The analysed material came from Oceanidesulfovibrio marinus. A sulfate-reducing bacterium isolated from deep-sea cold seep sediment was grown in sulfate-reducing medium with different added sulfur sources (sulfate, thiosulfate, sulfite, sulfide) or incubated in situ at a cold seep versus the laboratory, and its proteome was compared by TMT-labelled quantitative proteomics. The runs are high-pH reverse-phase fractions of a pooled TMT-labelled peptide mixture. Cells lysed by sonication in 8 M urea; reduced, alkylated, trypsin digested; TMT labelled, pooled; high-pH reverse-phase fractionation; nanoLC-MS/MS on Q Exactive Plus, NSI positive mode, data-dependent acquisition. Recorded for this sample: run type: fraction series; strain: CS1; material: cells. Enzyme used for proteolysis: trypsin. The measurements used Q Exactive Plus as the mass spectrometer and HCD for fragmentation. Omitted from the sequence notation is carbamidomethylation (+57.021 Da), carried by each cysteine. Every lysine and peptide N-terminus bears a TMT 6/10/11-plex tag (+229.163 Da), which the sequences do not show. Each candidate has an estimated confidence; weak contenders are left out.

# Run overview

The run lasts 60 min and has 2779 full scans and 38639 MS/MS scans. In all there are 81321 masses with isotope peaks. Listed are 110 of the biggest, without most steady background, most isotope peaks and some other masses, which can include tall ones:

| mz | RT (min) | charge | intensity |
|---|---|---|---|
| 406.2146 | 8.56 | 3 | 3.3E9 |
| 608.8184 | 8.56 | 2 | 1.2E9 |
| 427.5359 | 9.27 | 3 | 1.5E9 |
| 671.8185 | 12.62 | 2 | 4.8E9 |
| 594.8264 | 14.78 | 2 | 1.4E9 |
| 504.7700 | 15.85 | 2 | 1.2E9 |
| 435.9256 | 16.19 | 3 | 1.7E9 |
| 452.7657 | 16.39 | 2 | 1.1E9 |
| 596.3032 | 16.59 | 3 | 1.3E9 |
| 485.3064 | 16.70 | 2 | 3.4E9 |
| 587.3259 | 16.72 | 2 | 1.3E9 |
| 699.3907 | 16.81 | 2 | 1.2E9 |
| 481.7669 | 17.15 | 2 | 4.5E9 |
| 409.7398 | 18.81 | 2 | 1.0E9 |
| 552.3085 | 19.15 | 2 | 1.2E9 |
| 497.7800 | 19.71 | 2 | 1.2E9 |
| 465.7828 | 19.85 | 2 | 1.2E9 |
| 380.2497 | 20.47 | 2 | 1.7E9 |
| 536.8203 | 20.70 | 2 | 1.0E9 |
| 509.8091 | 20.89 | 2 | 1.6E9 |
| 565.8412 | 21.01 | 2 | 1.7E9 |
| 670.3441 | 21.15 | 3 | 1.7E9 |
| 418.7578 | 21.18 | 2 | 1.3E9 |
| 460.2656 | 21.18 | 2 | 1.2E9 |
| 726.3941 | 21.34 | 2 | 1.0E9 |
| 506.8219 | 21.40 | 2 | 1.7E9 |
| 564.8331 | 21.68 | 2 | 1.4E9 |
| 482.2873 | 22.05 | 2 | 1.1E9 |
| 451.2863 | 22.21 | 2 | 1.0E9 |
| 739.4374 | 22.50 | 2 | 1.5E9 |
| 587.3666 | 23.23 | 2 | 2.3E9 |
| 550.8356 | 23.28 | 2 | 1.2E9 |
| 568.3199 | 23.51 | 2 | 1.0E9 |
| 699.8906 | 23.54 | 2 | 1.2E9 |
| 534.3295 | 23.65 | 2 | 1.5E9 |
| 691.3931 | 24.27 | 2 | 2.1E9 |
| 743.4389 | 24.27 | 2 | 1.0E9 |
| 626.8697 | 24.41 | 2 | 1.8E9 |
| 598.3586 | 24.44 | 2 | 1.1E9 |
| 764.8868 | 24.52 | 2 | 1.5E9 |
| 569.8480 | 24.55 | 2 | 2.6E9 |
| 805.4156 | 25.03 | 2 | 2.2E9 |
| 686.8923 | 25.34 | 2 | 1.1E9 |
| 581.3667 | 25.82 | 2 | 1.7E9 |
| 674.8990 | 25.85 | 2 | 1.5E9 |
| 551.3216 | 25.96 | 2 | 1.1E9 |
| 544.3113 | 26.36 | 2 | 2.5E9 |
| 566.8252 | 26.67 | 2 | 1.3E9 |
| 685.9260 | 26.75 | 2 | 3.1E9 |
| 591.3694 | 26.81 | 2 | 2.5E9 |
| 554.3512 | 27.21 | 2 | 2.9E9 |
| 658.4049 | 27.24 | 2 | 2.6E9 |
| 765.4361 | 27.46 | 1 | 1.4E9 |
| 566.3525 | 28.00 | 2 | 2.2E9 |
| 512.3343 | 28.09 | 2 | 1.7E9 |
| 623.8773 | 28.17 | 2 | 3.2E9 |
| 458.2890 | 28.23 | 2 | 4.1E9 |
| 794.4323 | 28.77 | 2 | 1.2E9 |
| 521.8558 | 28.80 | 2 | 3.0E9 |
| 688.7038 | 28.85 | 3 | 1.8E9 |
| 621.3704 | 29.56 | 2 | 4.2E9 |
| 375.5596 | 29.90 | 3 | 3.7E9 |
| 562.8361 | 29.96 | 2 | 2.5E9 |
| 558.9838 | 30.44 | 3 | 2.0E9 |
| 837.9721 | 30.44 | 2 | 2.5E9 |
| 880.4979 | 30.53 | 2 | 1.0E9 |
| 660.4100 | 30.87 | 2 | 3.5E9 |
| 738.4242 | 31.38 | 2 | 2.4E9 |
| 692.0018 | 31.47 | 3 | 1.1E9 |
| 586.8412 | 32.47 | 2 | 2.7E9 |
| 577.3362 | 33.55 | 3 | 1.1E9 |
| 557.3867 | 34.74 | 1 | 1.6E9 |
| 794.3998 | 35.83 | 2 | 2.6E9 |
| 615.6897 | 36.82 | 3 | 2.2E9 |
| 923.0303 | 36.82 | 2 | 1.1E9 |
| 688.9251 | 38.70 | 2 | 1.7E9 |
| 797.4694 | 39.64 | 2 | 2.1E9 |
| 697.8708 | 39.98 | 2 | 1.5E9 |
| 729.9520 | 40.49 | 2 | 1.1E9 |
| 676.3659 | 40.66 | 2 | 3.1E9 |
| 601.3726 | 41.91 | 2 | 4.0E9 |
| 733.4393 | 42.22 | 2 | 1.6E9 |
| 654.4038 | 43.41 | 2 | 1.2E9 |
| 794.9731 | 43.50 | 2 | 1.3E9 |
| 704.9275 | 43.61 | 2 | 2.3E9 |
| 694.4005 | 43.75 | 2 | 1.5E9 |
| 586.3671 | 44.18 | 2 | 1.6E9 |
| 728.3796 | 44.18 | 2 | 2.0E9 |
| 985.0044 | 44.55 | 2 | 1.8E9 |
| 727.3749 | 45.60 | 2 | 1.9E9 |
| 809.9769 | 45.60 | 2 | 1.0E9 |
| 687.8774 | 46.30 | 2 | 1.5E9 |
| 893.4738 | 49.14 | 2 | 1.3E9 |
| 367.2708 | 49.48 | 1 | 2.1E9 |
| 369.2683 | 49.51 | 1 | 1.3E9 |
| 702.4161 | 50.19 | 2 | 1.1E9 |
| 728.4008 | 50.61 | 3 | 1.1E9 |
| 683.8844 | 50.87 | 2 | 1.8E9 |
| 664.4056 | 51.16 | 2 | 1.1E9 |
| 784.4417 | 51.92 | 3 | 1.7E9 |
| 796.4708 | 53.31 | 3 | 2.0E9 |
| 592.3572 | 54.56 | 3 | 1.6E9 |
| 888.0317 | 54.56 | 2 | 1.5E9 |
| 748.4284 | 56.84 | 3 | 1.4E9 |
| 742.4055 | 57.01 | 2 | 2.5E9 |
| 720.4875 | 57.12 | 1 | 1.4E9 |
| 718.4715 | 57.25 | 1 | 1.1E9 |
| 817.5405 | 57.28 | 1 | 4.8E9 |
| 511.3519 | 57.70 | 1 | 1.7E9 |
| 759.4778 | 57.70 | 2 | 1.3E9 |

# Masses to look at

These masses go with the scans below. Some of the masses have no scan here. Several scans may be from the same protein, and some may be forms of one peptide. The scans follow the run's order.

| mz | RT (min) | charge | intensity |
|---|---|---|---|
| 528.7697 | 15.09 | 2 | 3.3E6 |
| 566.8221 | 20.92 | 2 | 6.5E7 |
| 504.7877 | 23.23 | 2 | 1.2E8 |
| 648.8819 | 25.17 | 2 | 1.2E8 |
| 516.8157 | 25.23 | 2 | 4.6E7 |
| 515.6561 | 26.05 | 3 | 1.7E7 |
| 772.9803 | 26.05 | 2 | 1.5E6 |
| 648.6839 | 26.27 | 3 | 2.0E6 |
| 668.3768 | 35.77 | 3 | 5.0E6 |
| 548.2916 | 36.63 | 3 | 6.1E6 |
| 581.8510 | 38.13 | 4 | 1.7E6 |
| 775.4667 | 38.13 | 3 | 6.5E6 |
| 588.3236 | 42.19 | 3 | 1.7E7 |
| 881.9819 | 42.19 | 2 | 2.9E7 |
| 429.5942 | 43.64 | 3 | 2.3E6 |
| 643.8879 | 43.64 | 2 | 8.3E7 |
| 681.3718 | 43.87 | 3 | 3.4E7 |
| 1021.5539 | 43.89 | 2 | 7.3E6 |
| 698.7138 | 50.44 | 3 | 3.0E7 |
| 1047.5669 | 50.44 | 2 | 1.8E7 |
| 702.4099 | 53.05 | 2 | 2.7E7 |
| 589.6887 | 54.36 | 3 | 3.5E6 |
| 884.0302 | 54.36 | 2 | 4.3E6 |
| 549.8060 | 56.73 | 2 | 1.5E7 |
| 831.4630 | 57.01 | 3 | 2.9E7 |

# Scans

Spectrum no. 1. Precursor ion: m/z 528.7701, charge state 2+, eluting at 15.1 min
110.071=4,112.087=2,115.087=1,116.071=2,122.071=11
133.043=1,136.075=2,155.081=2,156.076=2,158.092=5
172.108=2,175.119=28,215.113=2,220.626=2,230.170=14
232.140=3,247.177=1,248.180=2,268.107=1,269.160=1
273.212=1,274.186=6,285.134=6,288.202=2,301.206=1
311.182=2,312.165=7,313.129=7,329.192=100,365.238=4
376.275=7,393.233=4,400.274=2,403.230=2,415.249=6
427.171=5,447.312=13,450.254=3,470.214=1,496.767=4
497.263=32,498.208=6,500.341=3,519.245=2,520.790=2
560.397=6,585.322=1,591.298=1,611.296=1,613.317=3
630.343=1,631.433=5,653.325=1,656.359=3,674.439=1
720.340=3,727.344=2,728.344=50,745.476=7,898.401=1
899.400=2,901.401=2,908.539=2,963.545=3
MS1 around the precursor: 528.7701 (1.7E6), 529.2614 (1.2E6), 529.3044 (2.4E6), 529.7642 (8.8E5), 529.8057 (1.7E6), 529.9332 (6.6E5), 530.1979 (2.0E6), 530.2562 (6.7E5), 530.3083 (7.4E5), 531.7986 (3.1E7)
Peak labels:
R-NH3 immonium 112.087
Y immonium 136.075
internal-PG 155.081
y1-NH3 158.092
y1 175.119
y2-NH3 215.113
whole tag 230.170
y2 232.140
y3-H2O 311.182
y3-NH3 312.165
y3 329.192
a1 365.238
b1 393.233
b2 450.254
a3 585.322
b3 613.317
b4 728.344
ID: YGYDPGR
Estimated confidence: 98%

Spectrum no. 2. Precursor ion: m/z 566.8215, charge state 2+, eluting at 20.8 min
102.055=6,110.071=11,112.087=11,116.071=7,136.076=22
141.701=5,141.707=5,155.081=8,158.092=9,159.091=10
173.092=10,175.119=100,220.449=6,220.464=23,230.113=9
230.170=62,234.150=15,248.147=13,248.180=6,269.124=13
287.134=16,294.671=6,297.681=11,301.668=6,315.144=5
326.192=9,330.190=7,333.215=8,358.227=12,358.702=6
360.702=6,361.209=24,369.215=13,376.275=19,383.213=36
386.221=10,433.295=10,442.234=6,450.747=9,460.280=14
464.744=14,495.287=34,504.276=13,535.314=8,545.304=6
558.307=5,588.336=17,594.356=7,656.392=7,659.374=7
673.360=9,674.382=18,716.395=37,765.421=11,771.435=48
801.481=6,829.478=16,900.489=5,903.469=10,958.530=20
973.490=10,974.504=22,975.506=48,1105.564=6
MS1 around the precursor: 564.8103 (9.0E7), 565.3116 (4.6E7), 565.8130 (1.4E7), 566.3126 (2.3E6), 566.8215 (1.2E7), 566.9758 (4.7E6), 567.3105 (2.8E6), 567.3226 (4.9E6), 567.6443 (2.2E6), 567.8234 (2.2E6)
Peak labels:
E immonium 102.055
R-NH3 immonium 112.087
y1-NH3 158.092
y1 175.119
whole tag 230.170
y2-NH3 287.134
a1 333.215
b1 361.209
b2 460.280
y5 545.304
precursor-NH3++ 558.307
b3 588.336
b4 659.374
y6 673.360
b5 716.395
a6 801.481
b6 829.478
b7 958.530
ID: MVQAGIER
Estimated confidence: 99%

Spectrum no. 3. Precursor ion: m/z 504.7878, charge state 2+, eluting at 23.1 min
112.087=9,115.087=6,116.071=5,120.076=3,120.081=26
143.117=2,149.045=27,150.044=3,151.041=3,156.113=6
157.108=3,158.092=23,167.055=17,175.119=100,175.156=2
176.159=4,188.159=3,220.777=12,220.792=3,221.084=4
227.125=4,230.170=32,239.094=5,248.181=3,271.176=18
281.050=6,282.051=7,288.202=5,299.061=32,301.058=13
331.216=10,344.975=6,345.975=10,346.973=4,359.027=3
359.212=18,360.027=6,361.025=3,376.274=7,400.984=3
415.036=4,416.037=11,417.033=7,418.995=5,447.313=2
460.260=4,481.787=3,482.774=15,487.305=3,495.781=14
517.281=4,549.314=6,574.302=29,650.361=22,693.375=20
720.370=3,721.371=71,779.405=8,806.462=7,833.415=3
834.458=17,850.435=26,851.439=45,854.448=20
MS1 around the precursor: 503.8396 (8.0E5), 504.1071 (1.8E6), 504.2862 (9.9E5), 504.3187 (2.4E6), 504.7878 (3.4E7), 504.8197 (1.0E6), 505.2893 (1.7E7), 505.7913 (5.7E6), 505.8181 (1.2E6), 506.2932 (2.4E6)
Peak labels:
R-NH3 immonium 112.087
F immonium 120.081
y1-H2O 157.108
y1-NH3 158.092
y1 175.119
whole tag 230.170
y2-NH3 271.176
y2 288.202
a1 331.216
b1 359.212
b2 460.260
precursor-H2O++ 495.781
b3 517.281
y5 549.314
b4 574.302
y6 650.361
a5 693.375
b5 721.371
a6 806.462
b6 834.458
ID: ETGGFLR
Estimated confidence: 98%

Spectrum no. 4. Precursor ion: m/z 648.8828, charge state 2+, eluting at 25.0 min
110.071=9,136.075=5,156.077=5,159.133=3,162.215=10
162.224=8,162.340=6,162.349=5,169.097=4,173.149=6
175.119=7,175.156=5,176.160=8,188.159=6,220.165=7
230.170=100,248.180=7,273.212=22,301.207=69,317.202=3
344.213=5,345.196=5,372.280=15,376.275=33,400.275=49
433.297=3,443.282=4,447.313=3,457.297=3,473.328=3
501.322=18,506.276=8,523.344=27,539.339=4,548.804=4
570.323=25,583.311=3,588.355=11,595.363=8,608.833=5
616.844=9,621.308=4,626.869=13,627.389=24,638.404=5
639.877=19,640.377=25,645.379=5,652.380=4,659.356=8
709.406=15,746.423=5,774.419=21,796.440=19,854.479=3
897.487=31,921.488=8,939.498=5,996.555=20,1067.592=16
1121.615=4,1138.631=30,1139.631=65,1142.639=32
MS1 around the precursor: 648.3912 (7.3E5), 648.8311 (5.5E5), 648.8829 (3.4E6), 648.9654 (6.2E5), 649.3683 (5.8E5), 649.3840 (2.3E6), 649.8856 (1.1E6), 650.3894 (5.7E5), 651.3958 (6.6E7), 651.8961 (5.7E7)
Peak labels:
whole tag 230.170
a1 273.212
b1 301.207
a2 372.280
y1 376.275
b2 400.275
a3 473.328
b3 501.322
y2 523.344
b4 588.355
precursor-H2O++ 639.877
precursor-H2O++ M+1 640.377
b5 645.379
y3 652.380
y4 709.406
a6 746.423
b6 774.419
y5 796.440
y6 897.487
b7 921.488
y7 996.555
ID: AVTSGEFK
Estimated confidence: 99%

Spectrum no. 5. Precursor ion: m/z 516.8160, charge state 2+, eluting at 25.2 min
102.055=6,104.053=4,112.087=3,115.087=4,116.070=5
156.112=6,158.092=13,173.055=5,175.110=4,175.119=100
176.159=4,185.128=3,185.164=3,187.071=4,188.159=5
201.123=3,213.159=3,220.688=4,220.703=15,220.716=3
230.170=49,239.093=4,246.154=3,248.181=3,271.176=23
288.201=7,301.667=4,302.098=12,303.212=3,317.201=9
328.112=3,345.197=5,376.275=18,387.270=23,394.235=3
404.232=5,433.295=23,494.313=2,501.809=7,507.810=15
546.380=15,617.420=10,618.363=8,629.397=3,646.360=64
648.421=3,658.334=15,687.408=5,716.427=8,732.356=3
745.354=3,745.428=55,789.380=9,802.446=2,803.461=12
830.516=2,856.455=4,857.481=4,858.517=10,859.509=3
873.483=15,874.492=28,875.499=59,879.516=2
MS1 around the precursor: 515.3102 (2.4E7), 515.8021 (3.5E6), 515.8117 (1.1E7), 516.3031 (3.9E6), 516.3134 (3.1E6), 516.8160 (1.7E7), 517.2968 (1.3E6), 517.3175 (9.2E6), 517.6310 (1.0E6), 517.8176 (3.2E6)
Peak labels:
E immonium 102.055
R-NH3 immonium 112.087
y1-NH3 158.092
y1 175.119
internal-VI-CO 185.164
internal-SL 201.123
internal-VI 213.159
whole tag 230.170
y2-NH3 271.176
y2 288.201
b1 317.201
y3 387.270
b2 404.232
precursor-H2O++ 507.810
a4 618.363
y5 629.397
b4 646.360
y6 716.427
b5 745.428
a6 830.516
b6 858.517
ID: SSLEVIR
Estimated confidence: 90%

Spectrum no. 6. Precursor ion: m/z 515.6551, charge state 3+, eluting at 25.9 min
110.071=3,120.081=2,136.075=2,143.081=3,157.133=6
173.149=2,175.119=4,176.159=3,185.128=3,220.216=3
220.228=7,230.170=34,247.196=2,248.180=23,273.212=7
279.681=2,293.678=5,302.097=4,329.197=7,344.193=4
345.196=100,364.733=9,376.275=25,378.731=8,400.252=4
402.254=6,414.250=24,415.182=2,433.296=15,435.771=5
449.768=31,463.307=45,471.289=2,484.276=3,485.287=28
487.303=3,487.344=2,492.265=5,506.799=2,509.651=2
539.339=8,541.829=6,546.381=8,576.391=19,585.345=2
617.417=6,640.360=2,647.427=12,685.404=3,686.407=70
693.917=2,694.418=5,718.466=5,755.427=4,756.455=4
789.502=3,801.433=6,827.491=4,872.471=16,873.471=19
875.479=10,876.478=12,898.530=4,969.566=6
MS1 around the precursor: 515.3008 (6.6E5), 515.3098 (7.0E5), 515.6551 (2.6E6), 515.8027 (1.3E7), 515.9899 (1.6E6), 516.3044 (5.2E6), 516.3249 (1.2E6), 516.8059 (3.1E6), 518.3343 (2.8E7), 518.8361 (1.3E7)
Peak labels:
whole tag 230.170
b3++ 293.678
b4++ 329.197
y1 376.275
b5++ 378.731
b6++ 414.250
b7++ 449.768
y2 463.307
b8++ 485.287
precursor-H2O+++ 509.651
b9++ 541.829
y3 576.391
b10++ 585.345
b4-NH3 640.360
y4 647.427
y5 718.466
b5 756.455
y6 789.502
b6 827.491
b7 898.530
b8 969.566
ID: RAEAVAAALSK
Estimated confidence: 99%

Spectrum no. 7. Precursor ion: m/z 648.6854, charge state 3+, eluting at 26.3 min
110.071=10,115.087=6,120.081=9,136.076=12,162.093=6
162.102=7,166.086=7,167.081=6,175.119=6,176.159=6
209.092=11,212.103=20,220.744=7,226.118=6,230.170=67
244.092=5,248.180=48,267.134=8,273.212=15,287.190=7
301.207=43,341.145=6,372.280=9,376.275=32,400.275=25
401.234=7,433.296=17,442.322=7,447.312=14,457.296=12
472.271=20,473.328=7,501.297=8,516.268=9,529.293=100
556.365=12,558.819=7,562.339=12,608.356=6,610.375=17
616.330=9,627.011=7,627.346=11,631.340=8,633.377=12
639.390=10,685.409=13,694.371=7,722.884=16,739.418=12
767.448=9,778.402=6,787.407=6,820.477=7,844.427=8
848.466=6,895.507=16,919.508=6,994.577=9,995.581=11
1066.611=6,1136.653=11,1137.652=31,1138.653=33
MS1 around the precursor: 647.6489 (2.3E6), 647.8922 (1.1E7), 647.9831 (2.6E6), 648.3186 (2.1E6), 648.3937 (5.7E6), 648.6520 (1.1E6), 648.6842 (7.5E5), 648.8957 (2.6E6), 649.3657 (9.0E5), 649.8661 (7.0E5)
Peak labels:
Y immonium 136.076
whole tag 230.170
y1 376.275
y2 433.296
b2 442.322
y3 562.339
precursor-CH4SO+++ 627.011
precursor-CH4SO+++ M+1 627.346
y4 633.377
b5 820.477
ID: LVSYQNQTM[+15.9949]AEGK via the M+1 peak
Estimated confidence: 75%

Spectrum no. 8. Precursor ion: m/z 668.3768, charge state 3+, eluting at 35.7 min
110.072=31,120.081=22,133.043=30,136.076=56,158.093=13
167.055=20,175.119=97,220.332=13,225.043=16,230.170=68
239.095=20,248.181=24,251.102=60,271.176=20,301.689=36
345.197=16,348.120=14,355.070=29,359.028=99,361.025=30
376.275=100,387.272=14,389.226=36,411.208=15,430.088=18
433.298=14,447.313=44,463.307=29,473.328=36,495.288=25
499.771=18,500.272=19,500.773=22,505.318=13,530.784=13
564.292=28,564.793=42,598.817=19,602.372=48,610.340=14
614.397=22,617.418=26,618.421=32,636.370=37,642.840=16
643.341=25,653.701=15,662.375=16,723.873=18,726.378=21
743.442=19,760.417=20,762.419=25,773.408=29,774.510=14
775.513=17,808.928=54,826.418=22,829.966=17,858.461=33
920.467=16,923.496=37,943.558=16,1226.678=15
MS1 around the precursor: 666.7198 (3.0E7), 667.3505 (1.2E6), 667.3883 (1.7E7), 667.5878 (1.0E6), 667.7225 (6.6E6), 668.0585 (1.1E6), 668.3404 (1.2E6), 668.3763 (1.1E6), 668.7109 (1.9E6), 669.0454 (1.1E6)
Peak labels:
Y immonium 136.076
y1-NH3 158.093
y1 175.119
whole tag 230.170
y2-NH3 271.176
b1 345.197
y3 387.272
b4++ 389.226
b7++ 530.784
y6 614.397
precursor-H2O+++ 662.375
b11++ 723.873
y7 743.442
b4-NH3 760.417
b12++ 773.408
b13++ 808.928
y15++ 829.966
b14++ 858.461
y9 943.558
y12 1226.678
ID: DIYRPGETVEGVAVLR
Estimated confidence: 99%

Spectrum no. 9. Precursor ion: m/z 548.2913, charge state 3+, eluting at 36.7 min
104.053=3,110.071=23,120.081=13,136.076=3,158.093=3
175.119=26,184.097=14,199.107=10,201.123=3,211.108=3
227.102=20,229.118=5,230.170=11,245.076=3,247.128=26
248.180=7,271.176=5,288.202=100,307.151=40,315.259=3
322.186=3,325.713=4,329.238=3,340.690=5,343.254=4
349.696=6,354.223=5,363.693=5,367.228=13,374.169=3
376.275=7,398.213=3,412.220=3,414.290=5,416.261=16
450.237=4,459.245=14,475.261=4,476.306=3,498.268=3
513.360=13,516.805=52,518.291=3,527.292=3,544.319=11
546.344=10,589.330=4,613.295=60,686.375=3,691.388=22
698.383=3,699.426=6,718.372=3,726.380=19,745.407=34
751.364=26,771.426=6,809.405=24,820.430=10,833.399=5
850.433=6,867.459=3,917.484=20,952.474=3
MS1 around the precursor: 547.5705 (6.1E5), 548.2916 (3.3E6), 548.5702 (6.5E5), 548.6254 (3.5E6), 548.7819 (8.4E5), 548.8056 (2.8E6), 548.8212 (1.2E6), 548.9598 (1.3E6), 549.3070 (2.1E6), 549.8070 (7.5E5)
Peak labels:
M immonium 104.053
H immonium 110.071
F immonium 120.081
y1-NH3 158.093
y1 175.119
internal-PE-CO 199.107
internal-DI-CO 201.123
internal-PE 227.102
internal-DI 229.118
whole tag 230.170
y2-NH3 271.176
y2 288.202
b3++ 307.151
b4++ 363.693
b1 367.228
internal-PEF 374.169
b5++ 412.220
y4 416.261
y8-H2O++ 450.237
y8++ 459.245
b2 498.268
y5-NH3 527.292
y5 544.319
b3 613.295
y6 691.388
a4 698.383
b4 726.380
y7 820.430
y8 917.484
b6 952.474
ID: HMDIPEFQGALR
Estimated confidence: 99%

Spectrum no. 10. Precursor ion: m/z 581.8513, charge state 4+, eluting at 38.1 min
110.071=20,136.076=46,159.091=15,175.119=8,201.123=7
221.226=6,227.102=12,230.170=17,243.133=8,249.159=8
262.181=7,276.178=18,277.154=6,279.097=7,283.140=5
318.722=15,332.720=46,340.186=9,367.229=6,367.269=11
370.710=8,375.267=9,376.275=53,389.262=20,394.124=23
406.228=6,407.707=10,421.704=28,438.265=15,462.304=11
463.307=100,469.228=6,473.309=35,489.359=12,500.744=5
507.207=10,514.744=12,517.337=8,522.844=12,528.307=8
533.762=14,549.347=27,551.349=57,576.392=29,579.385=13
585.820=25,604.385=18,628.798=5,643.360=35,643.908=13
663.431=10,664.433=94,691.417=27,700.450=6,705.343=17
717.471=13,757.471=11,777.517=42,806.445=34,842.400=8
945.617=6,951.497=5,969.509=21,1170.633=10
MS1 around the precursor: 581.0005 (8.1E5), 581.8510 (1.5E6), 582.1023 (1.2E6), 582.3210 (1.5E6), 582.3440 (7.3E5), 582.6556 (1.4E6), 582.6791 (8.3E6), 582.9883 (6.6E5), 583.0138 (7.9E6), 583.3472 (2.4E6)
Peak labels:
whole tag 230.170
y2++ 367.269
y1 376.275
y4++ 473.309
y5++ 522.844
y6++ 579.385
b4 643.360
y7++ 643.908
y8++ 700.450
y9++ 757.471
y4 945.617
ID: AVENPANIELVPDKK
Estimated confidence: 99%

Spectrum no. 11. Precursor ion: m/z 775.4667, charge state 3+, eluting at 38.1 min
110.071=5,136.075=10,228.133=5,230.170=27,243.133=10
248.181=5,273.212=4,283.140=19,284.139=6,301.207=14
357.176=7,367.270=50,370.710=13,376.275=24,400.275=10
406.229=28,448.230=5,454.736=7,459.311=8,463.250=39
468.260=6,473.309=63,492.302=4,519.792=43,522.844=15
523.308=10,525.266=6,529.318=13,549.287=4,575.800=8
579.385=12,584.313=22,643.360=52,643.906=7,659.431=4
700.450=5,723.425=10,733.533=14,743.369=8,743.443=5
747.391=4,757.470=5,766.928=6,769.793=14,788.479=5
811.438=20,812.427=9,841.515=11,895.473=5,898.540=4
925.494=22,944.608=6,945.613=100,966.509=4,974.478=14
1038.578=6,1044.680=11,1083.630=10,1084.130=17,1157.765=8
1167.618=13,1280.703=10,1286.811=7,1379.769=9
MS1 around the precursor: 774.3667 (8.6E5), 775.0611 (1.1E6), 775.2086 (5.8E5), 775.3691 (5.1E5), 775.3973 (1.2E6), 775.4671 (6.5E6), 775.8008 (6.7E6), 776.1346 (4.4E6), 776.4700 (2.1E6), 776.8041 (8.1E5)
Same neutral mass as scan 10, at another charge and at about the same time. Recurring here: scan 10's y2++, y4, y4++, y5++, y6++, y7++, y8++ and y9++.
Peak labels:
internal-NI 228.133
whole tag 230.170
internal-IE 243.133
a1 273.212
internal-NPA 283.140
b1 301.207
internal-NIE 357.176
y2++ 367.270
y1 376.275
b2 400.275
y4++ 473.309
y5++ 522.844
internal-PANIE 525.266
b3 529.318
y6++ 579.385
b4 643.360
y7++ 643.906
y8++ 700.450
y2 733.533
y9++ 757.470
precursor-NH3+++ 769.793
y11++ 841.515
y12++ 898.540
b7 925.494
y4 945.613
b8 1038.578
y5 1044.680
y6 1157.765
b9 1167.618
b10 1280.703
y7 1286.811
b11 1379.769
ID: AVENPANIELVPDKK
Estimated confidence: 99%

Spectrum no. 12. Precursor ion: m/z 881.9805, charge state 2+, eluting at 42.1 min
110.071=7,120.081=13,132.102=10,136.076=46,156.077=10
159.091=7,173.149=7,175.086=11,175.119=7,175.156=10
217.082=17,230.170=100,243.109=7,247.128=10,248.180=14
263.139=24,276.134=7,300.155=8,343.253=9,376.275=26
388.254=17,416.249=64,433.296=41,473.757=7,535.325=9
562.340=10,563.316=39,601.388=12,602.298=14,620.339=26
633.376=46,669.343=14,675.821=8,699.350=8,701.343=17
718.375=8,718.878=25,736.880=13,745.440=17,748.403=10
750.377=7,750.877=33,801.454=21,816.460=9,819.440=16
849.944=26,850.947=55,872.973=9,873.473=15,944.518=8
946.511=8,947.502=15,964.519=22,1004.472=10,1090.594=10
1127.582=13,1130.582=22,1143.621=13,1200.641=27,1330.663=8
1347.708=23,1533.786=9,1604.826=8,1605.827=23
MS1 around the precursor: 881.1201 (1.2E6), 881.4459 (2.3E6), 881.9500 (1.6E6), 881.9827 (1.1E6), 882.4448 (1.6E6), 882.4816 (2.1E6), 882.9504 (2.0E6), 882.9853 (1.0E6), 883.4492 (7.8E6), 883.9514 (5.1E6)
Peak labels:
F immonium 120.081
W immonium 159.091
whole tag 230.170
y1 376.275
a1 388.254
b1 416.249
y2 433.296
a2 535.325
y3 562.340
b2 563.316
b3 620.339
y4 633.376
y5 748.403
b5 816.460
y6 819.440
precursor-H2O++ 872.973
precursor-NH3++ 873.473
b6 944.518
y7 947.502
b8 1130.582
y9 1143.621
y10 1200.641
b10 1330.663
y11 1347.708
ID: WFGPVQADAEGK
Estimated confidence: 99%

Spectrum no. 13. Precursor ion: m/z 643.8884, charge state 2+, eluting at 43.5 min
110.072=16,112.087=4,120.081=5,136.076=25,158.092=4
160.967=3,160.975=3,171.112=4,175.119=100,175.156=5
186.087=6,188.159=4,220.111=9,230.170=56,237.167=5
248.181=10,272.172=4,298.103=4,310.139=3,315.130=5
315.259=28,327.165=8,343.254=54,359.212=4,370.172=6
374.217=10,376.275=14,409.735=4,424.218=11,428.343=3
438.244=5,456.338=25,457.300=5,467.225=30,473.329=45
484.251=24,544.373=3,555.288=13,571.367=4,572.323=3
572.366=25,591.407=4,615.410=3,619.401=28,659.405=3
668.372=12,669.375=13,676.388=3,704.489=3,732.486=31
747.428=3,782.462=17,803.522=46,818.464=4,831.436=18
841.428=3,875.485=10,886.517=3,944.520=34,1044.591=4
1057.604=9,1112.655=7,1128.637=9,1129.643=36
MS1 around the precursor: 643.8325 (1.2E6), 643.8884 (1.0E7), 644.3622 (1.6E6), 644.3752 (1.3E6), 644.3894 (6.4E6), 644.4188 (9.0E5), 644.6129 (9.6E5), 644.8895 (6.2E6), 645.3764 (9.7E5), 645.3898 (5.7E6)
Peak labels:
R-NH3 immonium 112.087
Y immonium 136.076
y1-NH3 158.092
y1 175.119
whole tag 230.170
internal-PPD 310.139
a1 315.259
b1 343.254
y3-NH3 370.172
a2 428.343
b2 456.338
y4-NH3 467.225
y4 484.251
y5 555.288
a3 591.407
b3 619.401
y6 668.372
a4 704.489
b4 732.486
b5 803.522
y7 831.436
y8 944.520
b8 1112.655
ID: ILYLAPPDR
Estimated confidence: 99%
Another precursor seems to contribute: LNPDLYVGQEVPK (3+), giving y1 376.275, b2 457.300, y2 473.329, b4 669.375, b5 782.462, y6 886.517, b7 1044.591

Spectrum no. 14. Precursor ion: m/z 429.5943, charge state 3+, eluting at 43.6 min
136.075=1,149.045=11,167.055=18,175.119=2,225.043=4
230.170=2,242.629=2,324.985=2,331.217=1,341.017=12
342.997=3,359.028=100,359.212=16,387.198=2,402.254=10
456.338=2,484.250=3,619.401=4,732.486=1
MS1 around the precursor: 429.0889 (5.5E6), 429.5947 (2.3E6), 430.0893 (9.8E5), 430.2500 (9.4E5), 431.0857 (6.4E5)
The same neutral mass as scan 13, at another charge and at about the same time. Recurring here: that scan's b2, b3, b4, y1 and y4.
Peak labels:
Y immonium 136.075
y1 175.119
whole tag 230.170
y4++ 242.629
y3 387.198
b2 456.338
y4 484.250
b3 619.401
b4 732.486
ID: ILYLAPPDR
Estimated confidence: 90%

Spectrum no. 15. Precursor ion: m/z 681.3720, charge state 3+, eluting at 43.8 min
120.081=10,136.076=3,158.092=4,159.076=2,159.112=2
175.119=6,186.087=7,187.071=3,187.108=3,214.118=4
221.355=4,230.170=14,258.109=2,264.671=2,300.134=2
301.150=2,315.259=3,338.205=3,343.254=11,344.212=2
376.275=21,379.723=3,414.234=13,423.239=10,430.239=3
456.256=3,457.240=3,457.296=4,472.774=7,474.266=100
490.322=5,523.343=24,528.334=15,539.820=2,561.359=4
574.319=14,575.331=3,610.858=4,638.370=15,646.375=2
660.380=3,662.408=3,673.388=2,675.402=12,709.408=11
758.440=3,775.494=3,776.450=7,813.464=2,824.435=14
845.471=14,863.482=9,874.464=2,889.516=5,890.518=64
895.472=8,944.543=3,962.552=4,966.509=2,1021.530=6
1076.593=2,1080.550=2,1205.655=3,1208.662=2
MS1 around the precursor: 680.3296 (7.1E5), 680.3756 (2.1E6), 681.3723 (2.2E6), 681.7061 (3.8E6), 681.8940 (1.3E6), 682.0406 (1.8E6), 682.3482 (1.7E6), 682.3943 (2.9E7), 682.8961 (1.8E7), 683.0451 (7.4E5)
Peak labels:
F immonium 120.081
whole tag 230.170
internal-AAD 258.109
internal-SVN 301.150
b1 344.212
y1 376.275
b2 457.296
y2 523.343
b3 528.334
y3 638.370
b4 675.402
y4 709.408
b5-H2O 758.440
b5 776.450
y5 824.435
b6-H2O 845.471
b6 863.482
y6 895.472
b7-H2O 944.543
b7 962.552
y7 966.509
b8 1076.593
y8 1080.550
ID: NIAFTSVNAADADFK
Estimated confidence: 99%

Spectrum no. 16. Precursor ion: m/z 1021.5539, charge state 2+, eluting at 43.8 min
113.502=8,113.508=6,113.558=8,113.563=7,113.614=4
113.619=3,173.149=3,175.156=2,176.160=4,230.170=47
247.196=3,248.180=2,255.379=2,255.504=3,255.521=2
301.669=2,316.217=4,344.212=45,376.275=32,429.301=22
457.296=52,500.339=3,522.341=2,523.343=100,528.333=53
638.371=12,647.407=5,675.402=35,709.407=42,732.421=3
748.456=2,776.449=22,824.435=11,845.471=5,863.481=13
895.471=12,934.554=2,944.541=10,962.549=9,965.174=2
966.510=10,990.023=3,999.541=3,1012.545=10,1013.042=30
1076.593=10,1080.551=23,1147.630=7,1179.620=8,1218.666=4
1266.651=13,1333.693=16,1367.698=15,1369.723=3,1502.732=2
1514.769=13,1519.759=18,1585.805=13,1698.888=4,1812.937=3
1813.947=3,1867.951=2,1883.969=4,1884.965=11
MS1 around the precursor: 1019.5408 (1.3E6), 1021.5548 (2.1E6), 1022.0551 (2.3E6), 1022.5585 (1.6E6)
Same neutral mass as scan 15, at another charge and at about the same time. The peaks in common include that scan's y1, y2, y3, y4, y5, y6, y7 and y8.
Peak labels:
whole tag 230.170
a1 316.217
b1 344.212
y1 376.275
a2 429.301
b2 457.296
a3 500.339
y2 523.343
b3 528.333
y3 638.371
a4 647.407
b4 675.402
y4 709.407
a5 748.456
b5 776.449
y5 824.435
b6-H2O 845.471
b6 863.481
y6 895.471
a7 934.554
b7-H2O 944.541
b7 962.549
y7 966.510
precursor-H2O++ 1012.545
precursor-NH3++ 1013.042
b8 1076.593
y8 1080.551
b9 1147.630
y9 1179.620
b10 1218.666
y10 1266.651
b11 1333.693
y11 1367.698
b13-NH3 1502.732
y12 1514.769
b13 1519.759
y13 1585.805
y14 1698.888
ID: NIAFTSVNAADADFK
Estimated confidence: 99%

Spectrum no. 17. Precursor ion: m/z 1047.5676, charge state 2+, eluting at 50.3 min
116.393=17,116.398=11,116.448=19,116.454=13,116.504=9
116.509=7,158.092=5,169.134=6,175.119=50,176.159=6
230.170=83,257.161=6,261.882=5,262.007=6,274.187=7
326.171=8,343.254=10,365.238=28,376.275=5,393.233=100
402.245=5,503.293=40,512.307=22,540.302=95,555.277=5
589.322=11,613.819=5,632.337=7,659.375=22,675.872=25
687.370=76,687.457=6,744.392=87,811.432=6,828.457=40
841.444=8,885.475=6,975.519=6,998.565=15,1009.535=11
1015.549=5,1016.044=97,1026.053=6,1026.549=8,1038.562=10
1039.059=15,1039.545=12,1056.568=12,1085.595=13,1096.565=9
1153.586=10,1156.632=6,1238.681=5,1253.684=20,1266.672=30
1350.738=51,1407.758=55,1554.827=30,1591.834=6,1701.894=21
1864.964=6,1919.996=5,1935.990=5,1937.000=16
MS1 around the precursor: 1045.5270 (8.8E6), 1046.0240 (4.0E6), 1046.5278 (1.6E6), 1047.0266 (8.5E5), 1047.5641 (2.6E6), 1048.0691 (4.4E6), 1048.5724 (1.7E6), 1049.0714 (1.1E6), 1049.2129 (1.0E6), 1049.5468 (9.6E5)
Peak labels:
y1-NH3 158.092
y1 175.119
whole tag 230.170
y2-NH3 257.161
y2 274.187
internal-PVE 326.171
a1 365.238
b1 393.233
y3 402.245
y4 503.293
a2 512.307
b2 540.302
internal-PVETQ 555.277
y5 632.337
a3 659.375
y13++ 675.872
b3 687.370
b4 744.392
y7-NH3 811.432
y7 828.457
b5 841.444
y9 998.565
b7 1009.535
precursor-H2O++ 1038.562
precursor-NH3++ 1039.059
y10 1085.595
b8 1096.565
b9 1153.586
y11 1156.632
a10 1238.681
y12 1253.684
b10 1266.672
y13 1350.738
y14 1407.758
y15 1554.827
b13 1591.834
y16 1701.894
b16 1919.996
ID: YFFGPPASGLPVETQVR
Estimated confidence: 99%

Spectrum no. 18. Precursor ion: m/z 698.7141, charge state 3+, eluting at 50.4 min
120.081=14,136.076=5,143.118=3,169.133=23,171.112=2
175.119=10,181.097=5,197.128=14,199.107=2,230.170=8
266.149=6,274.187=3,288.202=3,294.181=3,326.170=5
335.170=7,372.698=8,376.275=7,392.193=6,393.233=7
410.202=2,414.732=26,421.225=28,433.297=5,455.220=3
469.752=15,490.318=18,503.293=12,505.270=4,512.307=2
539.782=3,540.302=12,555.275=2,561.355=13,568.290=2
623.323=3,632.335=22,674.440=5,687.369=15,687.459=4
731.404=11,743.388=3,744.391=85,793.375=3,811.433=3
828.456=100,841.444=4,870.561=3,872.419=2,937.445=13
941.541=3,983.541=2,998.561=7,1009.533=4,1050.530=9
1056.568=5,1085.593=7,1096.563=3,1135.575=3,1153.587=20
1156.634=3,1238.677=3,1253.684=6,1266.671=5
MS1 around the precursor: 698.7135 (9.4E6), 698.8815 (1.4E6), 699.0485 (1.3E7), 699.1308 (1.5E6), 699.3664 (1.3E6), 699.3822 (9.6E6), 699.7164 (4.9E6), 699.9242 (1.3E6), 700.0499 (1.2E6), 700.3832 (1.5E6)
The same neutral mass as scan 17, in a different charge state and at about the same time. The peaks in common include scan 17's y2, y4, y5, y7, y9, y10, y11 and y12.
Peak labels:
F immonium 120.081
Y immonium 136.076
internal-GL-CO 143.118
internal-PV-CO 169.133
internal-GL 171.112
y1 175.119
internal-PV 197.128
whole tag 230.170
internal-PPA 266.149
y2 274.187
internal-PVE 326.170
b1 393.233
internal-PPASG 410.202
y7++ 414.732
y4 503.293
a2 512.307
b2 540.302
internal-PVETQ 555.275
y5 632.335
b3 687.369
y6 731.404
b4 744.391
y7-NH3 811.433
y7 828.456
b5 841.444
y8 941.541
y9 998.561
b7 1009.533
y10 1085.593
b8 1096.563
b9-H2O 1135.575
b9 1153.587
y11 1156.634
a10 1238.677
y12 1253.684
b10 1266.671
ID: YFFGPPASGLPVETQVR
Estimated confidence: 99%
Another precursor seems to contribute: YTEEQGIPTIMTVGGDPVIAGGK (4+), giving y1 376.275, y2 433.297, y3 490.318, y4 561.355, b3 623.323, y5 674.440, y7 870.561, b6 937.445, b7 1050.530

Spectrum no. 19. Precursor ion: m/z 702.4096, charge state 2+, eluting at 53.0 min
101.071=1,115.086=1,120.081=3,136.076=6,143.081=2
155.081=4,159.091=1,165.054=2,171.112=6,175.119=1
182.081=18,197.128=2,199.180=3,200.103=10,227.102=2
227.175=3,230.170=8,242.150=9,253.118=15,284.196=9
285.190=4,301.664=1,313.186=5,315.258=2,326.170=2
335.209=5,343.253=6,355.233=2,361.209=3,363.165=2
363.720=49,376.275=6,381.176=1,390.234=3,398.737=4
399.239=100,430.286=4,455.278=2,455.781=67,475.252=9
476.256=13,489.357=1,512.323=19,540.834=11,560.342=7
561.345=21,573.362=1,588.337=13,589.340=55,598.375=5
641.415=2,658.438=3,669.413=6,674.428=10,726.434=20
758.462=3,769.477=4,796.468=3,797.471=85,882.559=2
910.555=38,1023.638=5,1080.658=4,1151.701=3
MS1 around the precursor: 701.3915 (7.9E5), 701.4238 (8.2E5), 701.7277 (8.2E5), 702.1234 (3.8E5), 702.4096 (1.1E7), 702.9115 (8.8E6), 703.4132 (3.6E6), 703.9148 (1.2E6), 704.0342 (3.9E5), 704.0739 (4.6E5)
Peak labels:
Y immonium 136.076
y1 182.081
internal-AAG 200.103
whole tag 230.170
internal-GAL 242.150
y2 253.118
internal-LLG 284.196
internal-AGAL 313.186
a1 315.258
b1 343.253
internal-GALL 355.233
y4-H2O 363.165
y4 381.176
b2 430.286
b4 598.375
a5 641.415
b5 669.413
b6 726.434
a7 769.477
b7 797.471
a8 882.559
b8 910.555
b9 1023.638
b10 1080.658
b11 1151.701
ID: LSPAAGALLGAAY
Estimated confidence: 99%

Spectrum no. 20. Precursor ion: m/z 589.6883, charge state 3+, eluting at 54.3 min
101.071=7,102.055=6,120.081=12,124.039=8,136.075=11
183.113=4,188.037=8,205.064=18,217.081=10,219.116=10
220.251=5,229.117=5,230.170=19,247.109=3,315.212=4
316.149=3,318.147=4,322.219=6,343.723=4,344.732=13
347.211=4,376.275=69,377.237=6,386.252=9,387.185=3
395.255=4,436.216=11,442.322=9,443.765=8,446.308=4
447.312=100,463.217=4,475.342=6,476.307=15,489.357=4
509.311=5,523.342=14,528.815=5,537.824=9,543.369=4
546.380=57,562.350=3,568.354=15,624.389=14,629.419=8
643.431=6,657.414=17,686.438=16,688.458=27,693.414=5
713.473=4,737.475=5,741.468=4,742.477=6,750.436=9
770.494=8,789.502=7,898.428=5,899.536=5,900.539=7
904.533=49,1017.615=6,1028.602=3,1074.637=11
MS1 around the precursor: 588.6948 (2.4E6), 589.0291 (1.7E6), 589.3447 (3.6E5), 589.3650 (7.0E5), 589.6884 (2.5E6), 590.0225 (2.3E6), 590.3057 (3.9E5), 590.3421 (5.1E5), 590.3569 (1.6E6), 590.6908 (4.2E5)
Peak labels:
F immonium 120.081
internal-GM[+15.9949] 205.064
internal-TD 217.081
internal-M[+15.9949]V-CO 219.116
internal-DL 229.117
whole tag 230.170
internal-M[+15.9949]V 247.109
y4-CH4SO++ 315.212
internal-VTD 316.149
internal-LGM[+15.9949] 318.147
y4++ 347.211
y1 376.275
b1 377.237
internal-TDLG 387.185
y2 447.312
b2 476.307
y3 546.380
precursor-CH4SO+++ 568.354
y4-CH4SO 629.419
y5-CH4SO 686.438
b4 688.458
y4 693.414
y5 750.436
b5 789.502
b6 904.533
b7 1017.615
b8 1074.637
ID: FVLVTDLGM[+15.9949]VAK
Estimated confidence: 99%

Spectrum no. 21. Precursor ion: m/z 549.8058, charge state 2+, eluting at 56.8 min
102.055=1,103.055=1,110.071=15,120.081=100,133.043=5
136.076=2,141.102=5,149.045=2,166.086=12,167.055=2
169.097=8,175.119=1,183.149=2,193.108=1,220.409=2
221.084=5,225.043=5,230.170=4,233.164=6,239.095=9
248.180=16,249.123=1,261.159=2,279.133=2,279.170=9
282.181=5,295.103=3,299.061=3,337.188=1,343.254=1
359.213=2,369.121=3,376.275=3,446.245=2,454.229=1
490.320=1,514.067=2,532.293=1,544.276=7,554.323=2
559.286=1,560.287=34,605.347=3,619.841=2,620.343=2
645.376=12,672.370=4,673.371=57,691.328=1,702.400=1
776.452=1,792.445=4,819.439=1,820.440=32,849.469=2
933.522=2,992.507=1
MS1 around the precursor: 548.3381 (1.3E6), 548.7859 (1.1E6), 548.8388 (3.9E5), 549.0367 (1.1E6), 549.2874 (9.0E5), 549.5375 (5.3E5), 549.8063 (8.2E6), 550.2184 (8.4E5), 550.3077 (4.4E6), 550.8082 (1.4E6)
Peak labels:
E immonium 102.055
F immonium 120.081
y1 166.086
whole tag 230.170
y2-H2O 261.159
y2 279.170
b1 359.213
b2 446.245
a3 532.293
b3 560.287
a4 645.376
b4 673.371
a5 792.445
b5 820.440
b6 933.522
ID: ESNIFIF
Estimated confidence: 98%

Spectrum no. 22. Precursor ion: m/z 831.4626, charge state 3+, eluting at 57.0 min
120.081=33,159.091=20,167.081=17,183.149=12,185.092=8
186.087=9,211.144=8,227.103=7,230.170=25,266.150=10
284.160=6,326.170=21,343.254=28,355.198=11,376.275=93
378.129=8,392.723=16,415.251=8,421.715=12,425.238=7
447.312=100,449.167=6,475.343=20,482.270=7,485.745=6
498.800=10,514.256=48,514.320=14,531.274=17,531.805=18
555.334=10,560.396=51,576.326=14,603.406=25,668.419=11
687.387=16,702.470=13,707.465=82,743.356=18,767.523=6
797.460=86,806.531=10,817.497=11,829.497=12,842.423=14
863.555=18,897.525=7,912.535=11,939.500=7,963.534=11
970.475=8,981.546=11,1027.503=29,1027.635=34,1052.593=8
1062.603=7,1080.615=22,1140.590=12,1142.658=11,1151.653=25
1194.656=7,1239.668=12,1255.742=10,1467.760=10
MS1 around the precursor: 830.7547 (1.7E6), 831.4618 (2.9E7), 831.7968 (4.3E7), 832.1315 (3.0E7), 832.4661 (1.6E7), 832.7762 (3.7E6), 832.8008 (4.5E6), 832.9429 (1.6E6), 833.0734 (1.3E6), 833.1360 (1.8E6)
Peak labels:
F immonium 120.081
internal-PS-H2O 167.081
internal-PS 185.092
internal-EP 227.103
whole tag 230.170
internal-PSV-H2O 266.150
internal-PSV 284.160
internal-PDL 326.170
b1 343.254
internal-PSVA 355.198
y1 376.275
internal-FDD 378.129
y2 447.312
internal-AFDD 449.167
y8-NH3++ 531.805
b3 555.334
y3 560.396
b4 668.419
y4 707.465
b5 797.460
y5 806.531
y6 863.555
b7-H2O 963.534
b7 981.546
b8-H2O 1062.603
b8 1080.615
b9 1151.653
y9 1194.656
ID: IPDLEPSVAFDDTGVFLAK
Estimated confidence: 99%

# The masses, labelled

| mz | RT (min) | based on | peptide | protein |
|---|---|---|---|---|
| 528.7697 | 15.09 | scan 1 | YGYDPGR | Alpha-2-macroglobulin family protein (A0ABX6NE97) |
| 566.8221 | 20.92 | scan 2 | MVQAGIER | Alpha-2-macroglobulin family protein (A0ABX6NE97) |
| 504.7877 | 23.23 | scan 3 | ETGGFLR | Alpha-2-macroglobulin family protein (A0ABX6NE97) |
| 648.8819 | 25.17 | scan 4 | AVTSGEFK | Alpha-2-macroglobulin family protein (A0ABX6NE97) |
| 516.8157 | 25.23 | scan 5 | SSLEVIR | DUF4892 domain-containing protein (A0ABX6NL45) |
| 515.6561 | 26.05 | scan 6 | RAEAVAAALSK | DUF4892 domain-containing protein (A0ABX6NL45) |
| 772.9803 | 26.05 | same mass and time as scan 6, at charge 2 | RAEAVAAALSK | DUF4892 domain-containing protein (A0ABX6NL45) |
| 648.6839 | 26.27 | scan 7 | LVSYQNQTM[+15.9949]AEGK via the M+1 peak (uncertain) | Alpha-2-macroglobulin family protein (A0ABX6NE97), if the peptide is right |
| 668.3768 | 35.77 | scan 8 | DIYRPGETVEGVAVLR | Alpha-2-macroglobulin family protein (A0ABX6NE97) |
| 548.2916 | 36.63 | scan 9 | HMDIPEFQGALR | Alpha-2-macroglobulin family protein (A0ABX6NE97) |
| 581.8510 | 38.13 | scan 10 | AVENPANIELVPDKK | Alpha-2-macroglobulin family protein (A0ABX6NE97) |
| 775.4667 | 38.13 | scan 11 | AVENPANIELVPDKK | Alpha-2-macroglobulin family protein (A0ABX6NE97) |
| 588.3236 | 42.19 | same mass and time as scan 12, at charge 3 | WFGPVQADAEGK | Alpha-2-macroglobulin family protein (A0ABX6NE97) |
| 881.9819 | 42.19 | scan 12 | WFGPVQADAEGK | Alpha-2-macroglobulin family protein (A0ABX6NE97) |
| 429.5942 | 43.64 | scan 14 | ILYLAPPDR | DUF4892 domain-containing protein (A0ABX6NL45) |
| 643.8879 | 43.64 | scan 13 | ILYLAPPDR | DUF4892 domain-containing protein (A0ABX6NL45) |
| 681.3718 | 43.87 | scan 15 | NIAFTSVNAADADFK | Alpha-2-macroglobulin family protein (A0ABX6NE97) |
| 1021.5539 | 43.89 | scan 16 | NIAFTSVNAADADFK | Alpha-2-macroglobulin family protein (A0ABX6NE97) |
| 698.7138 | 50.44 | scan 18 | YFFGPPASGLPVETQVR | Alpha-2-macroglobulin family protein (A0ABX6NE97) |
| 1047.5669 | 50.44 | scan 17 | YFFGPPASGLPVETQVR | Alpha-2-macroglobulin family protein (A0ABX6NE97) |
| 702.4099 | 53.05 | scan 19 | LSPAAGALLGAAY | Alpha-2-macroglobulin family protein (A0ABX6NE97) |
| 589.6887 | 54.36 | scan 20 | FVLVTDLGM[+15.9949]VAK | Alpha-2-macroglobulin family protein (A0ABX6NE97) |
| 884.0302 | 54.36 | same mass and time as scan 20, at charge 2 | FVLVTDLGM[+15.9949]VAK | Alpha-2-macroglobulin family protein (A0ABX6NE97) |
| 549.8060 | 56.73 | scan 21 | ESNIFIF | DUF4892 domain-containing protein (A0ABX6NL45) |
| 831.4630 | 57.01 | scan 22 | IPDLEPSVAFDDTGVFLAK | Alpha-2-macroglobulin family protein (A0ABX6NE97) |

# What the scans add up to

- Scans 1, 2, 3, 4, 8, 9, 10, 11, 12, 15, 16, 17, 18, 19, 20 and 22: 13 peptides of Alpha-2-macroglobulin family protein (E8L03_03960, A0ABX6NE97). These scans cover residues 373-391, 396-410, 497-508, 614-629, 732-748, 844-850, 953-967, 1164-1175, 1179-1190, 1404-1411, 1512-1524, 1551-1557 and 1795-1802 of its 1882 residues. Scan 7 may belong here too.
- Scans 5, 6, 13, 14 and 21: 4 peptides of DUF4892 domain-containing protein (E8L03_16110, A0ABX6NL45). These scans cover residues 83-98, 169-175 and 284-294 of its 334 residues.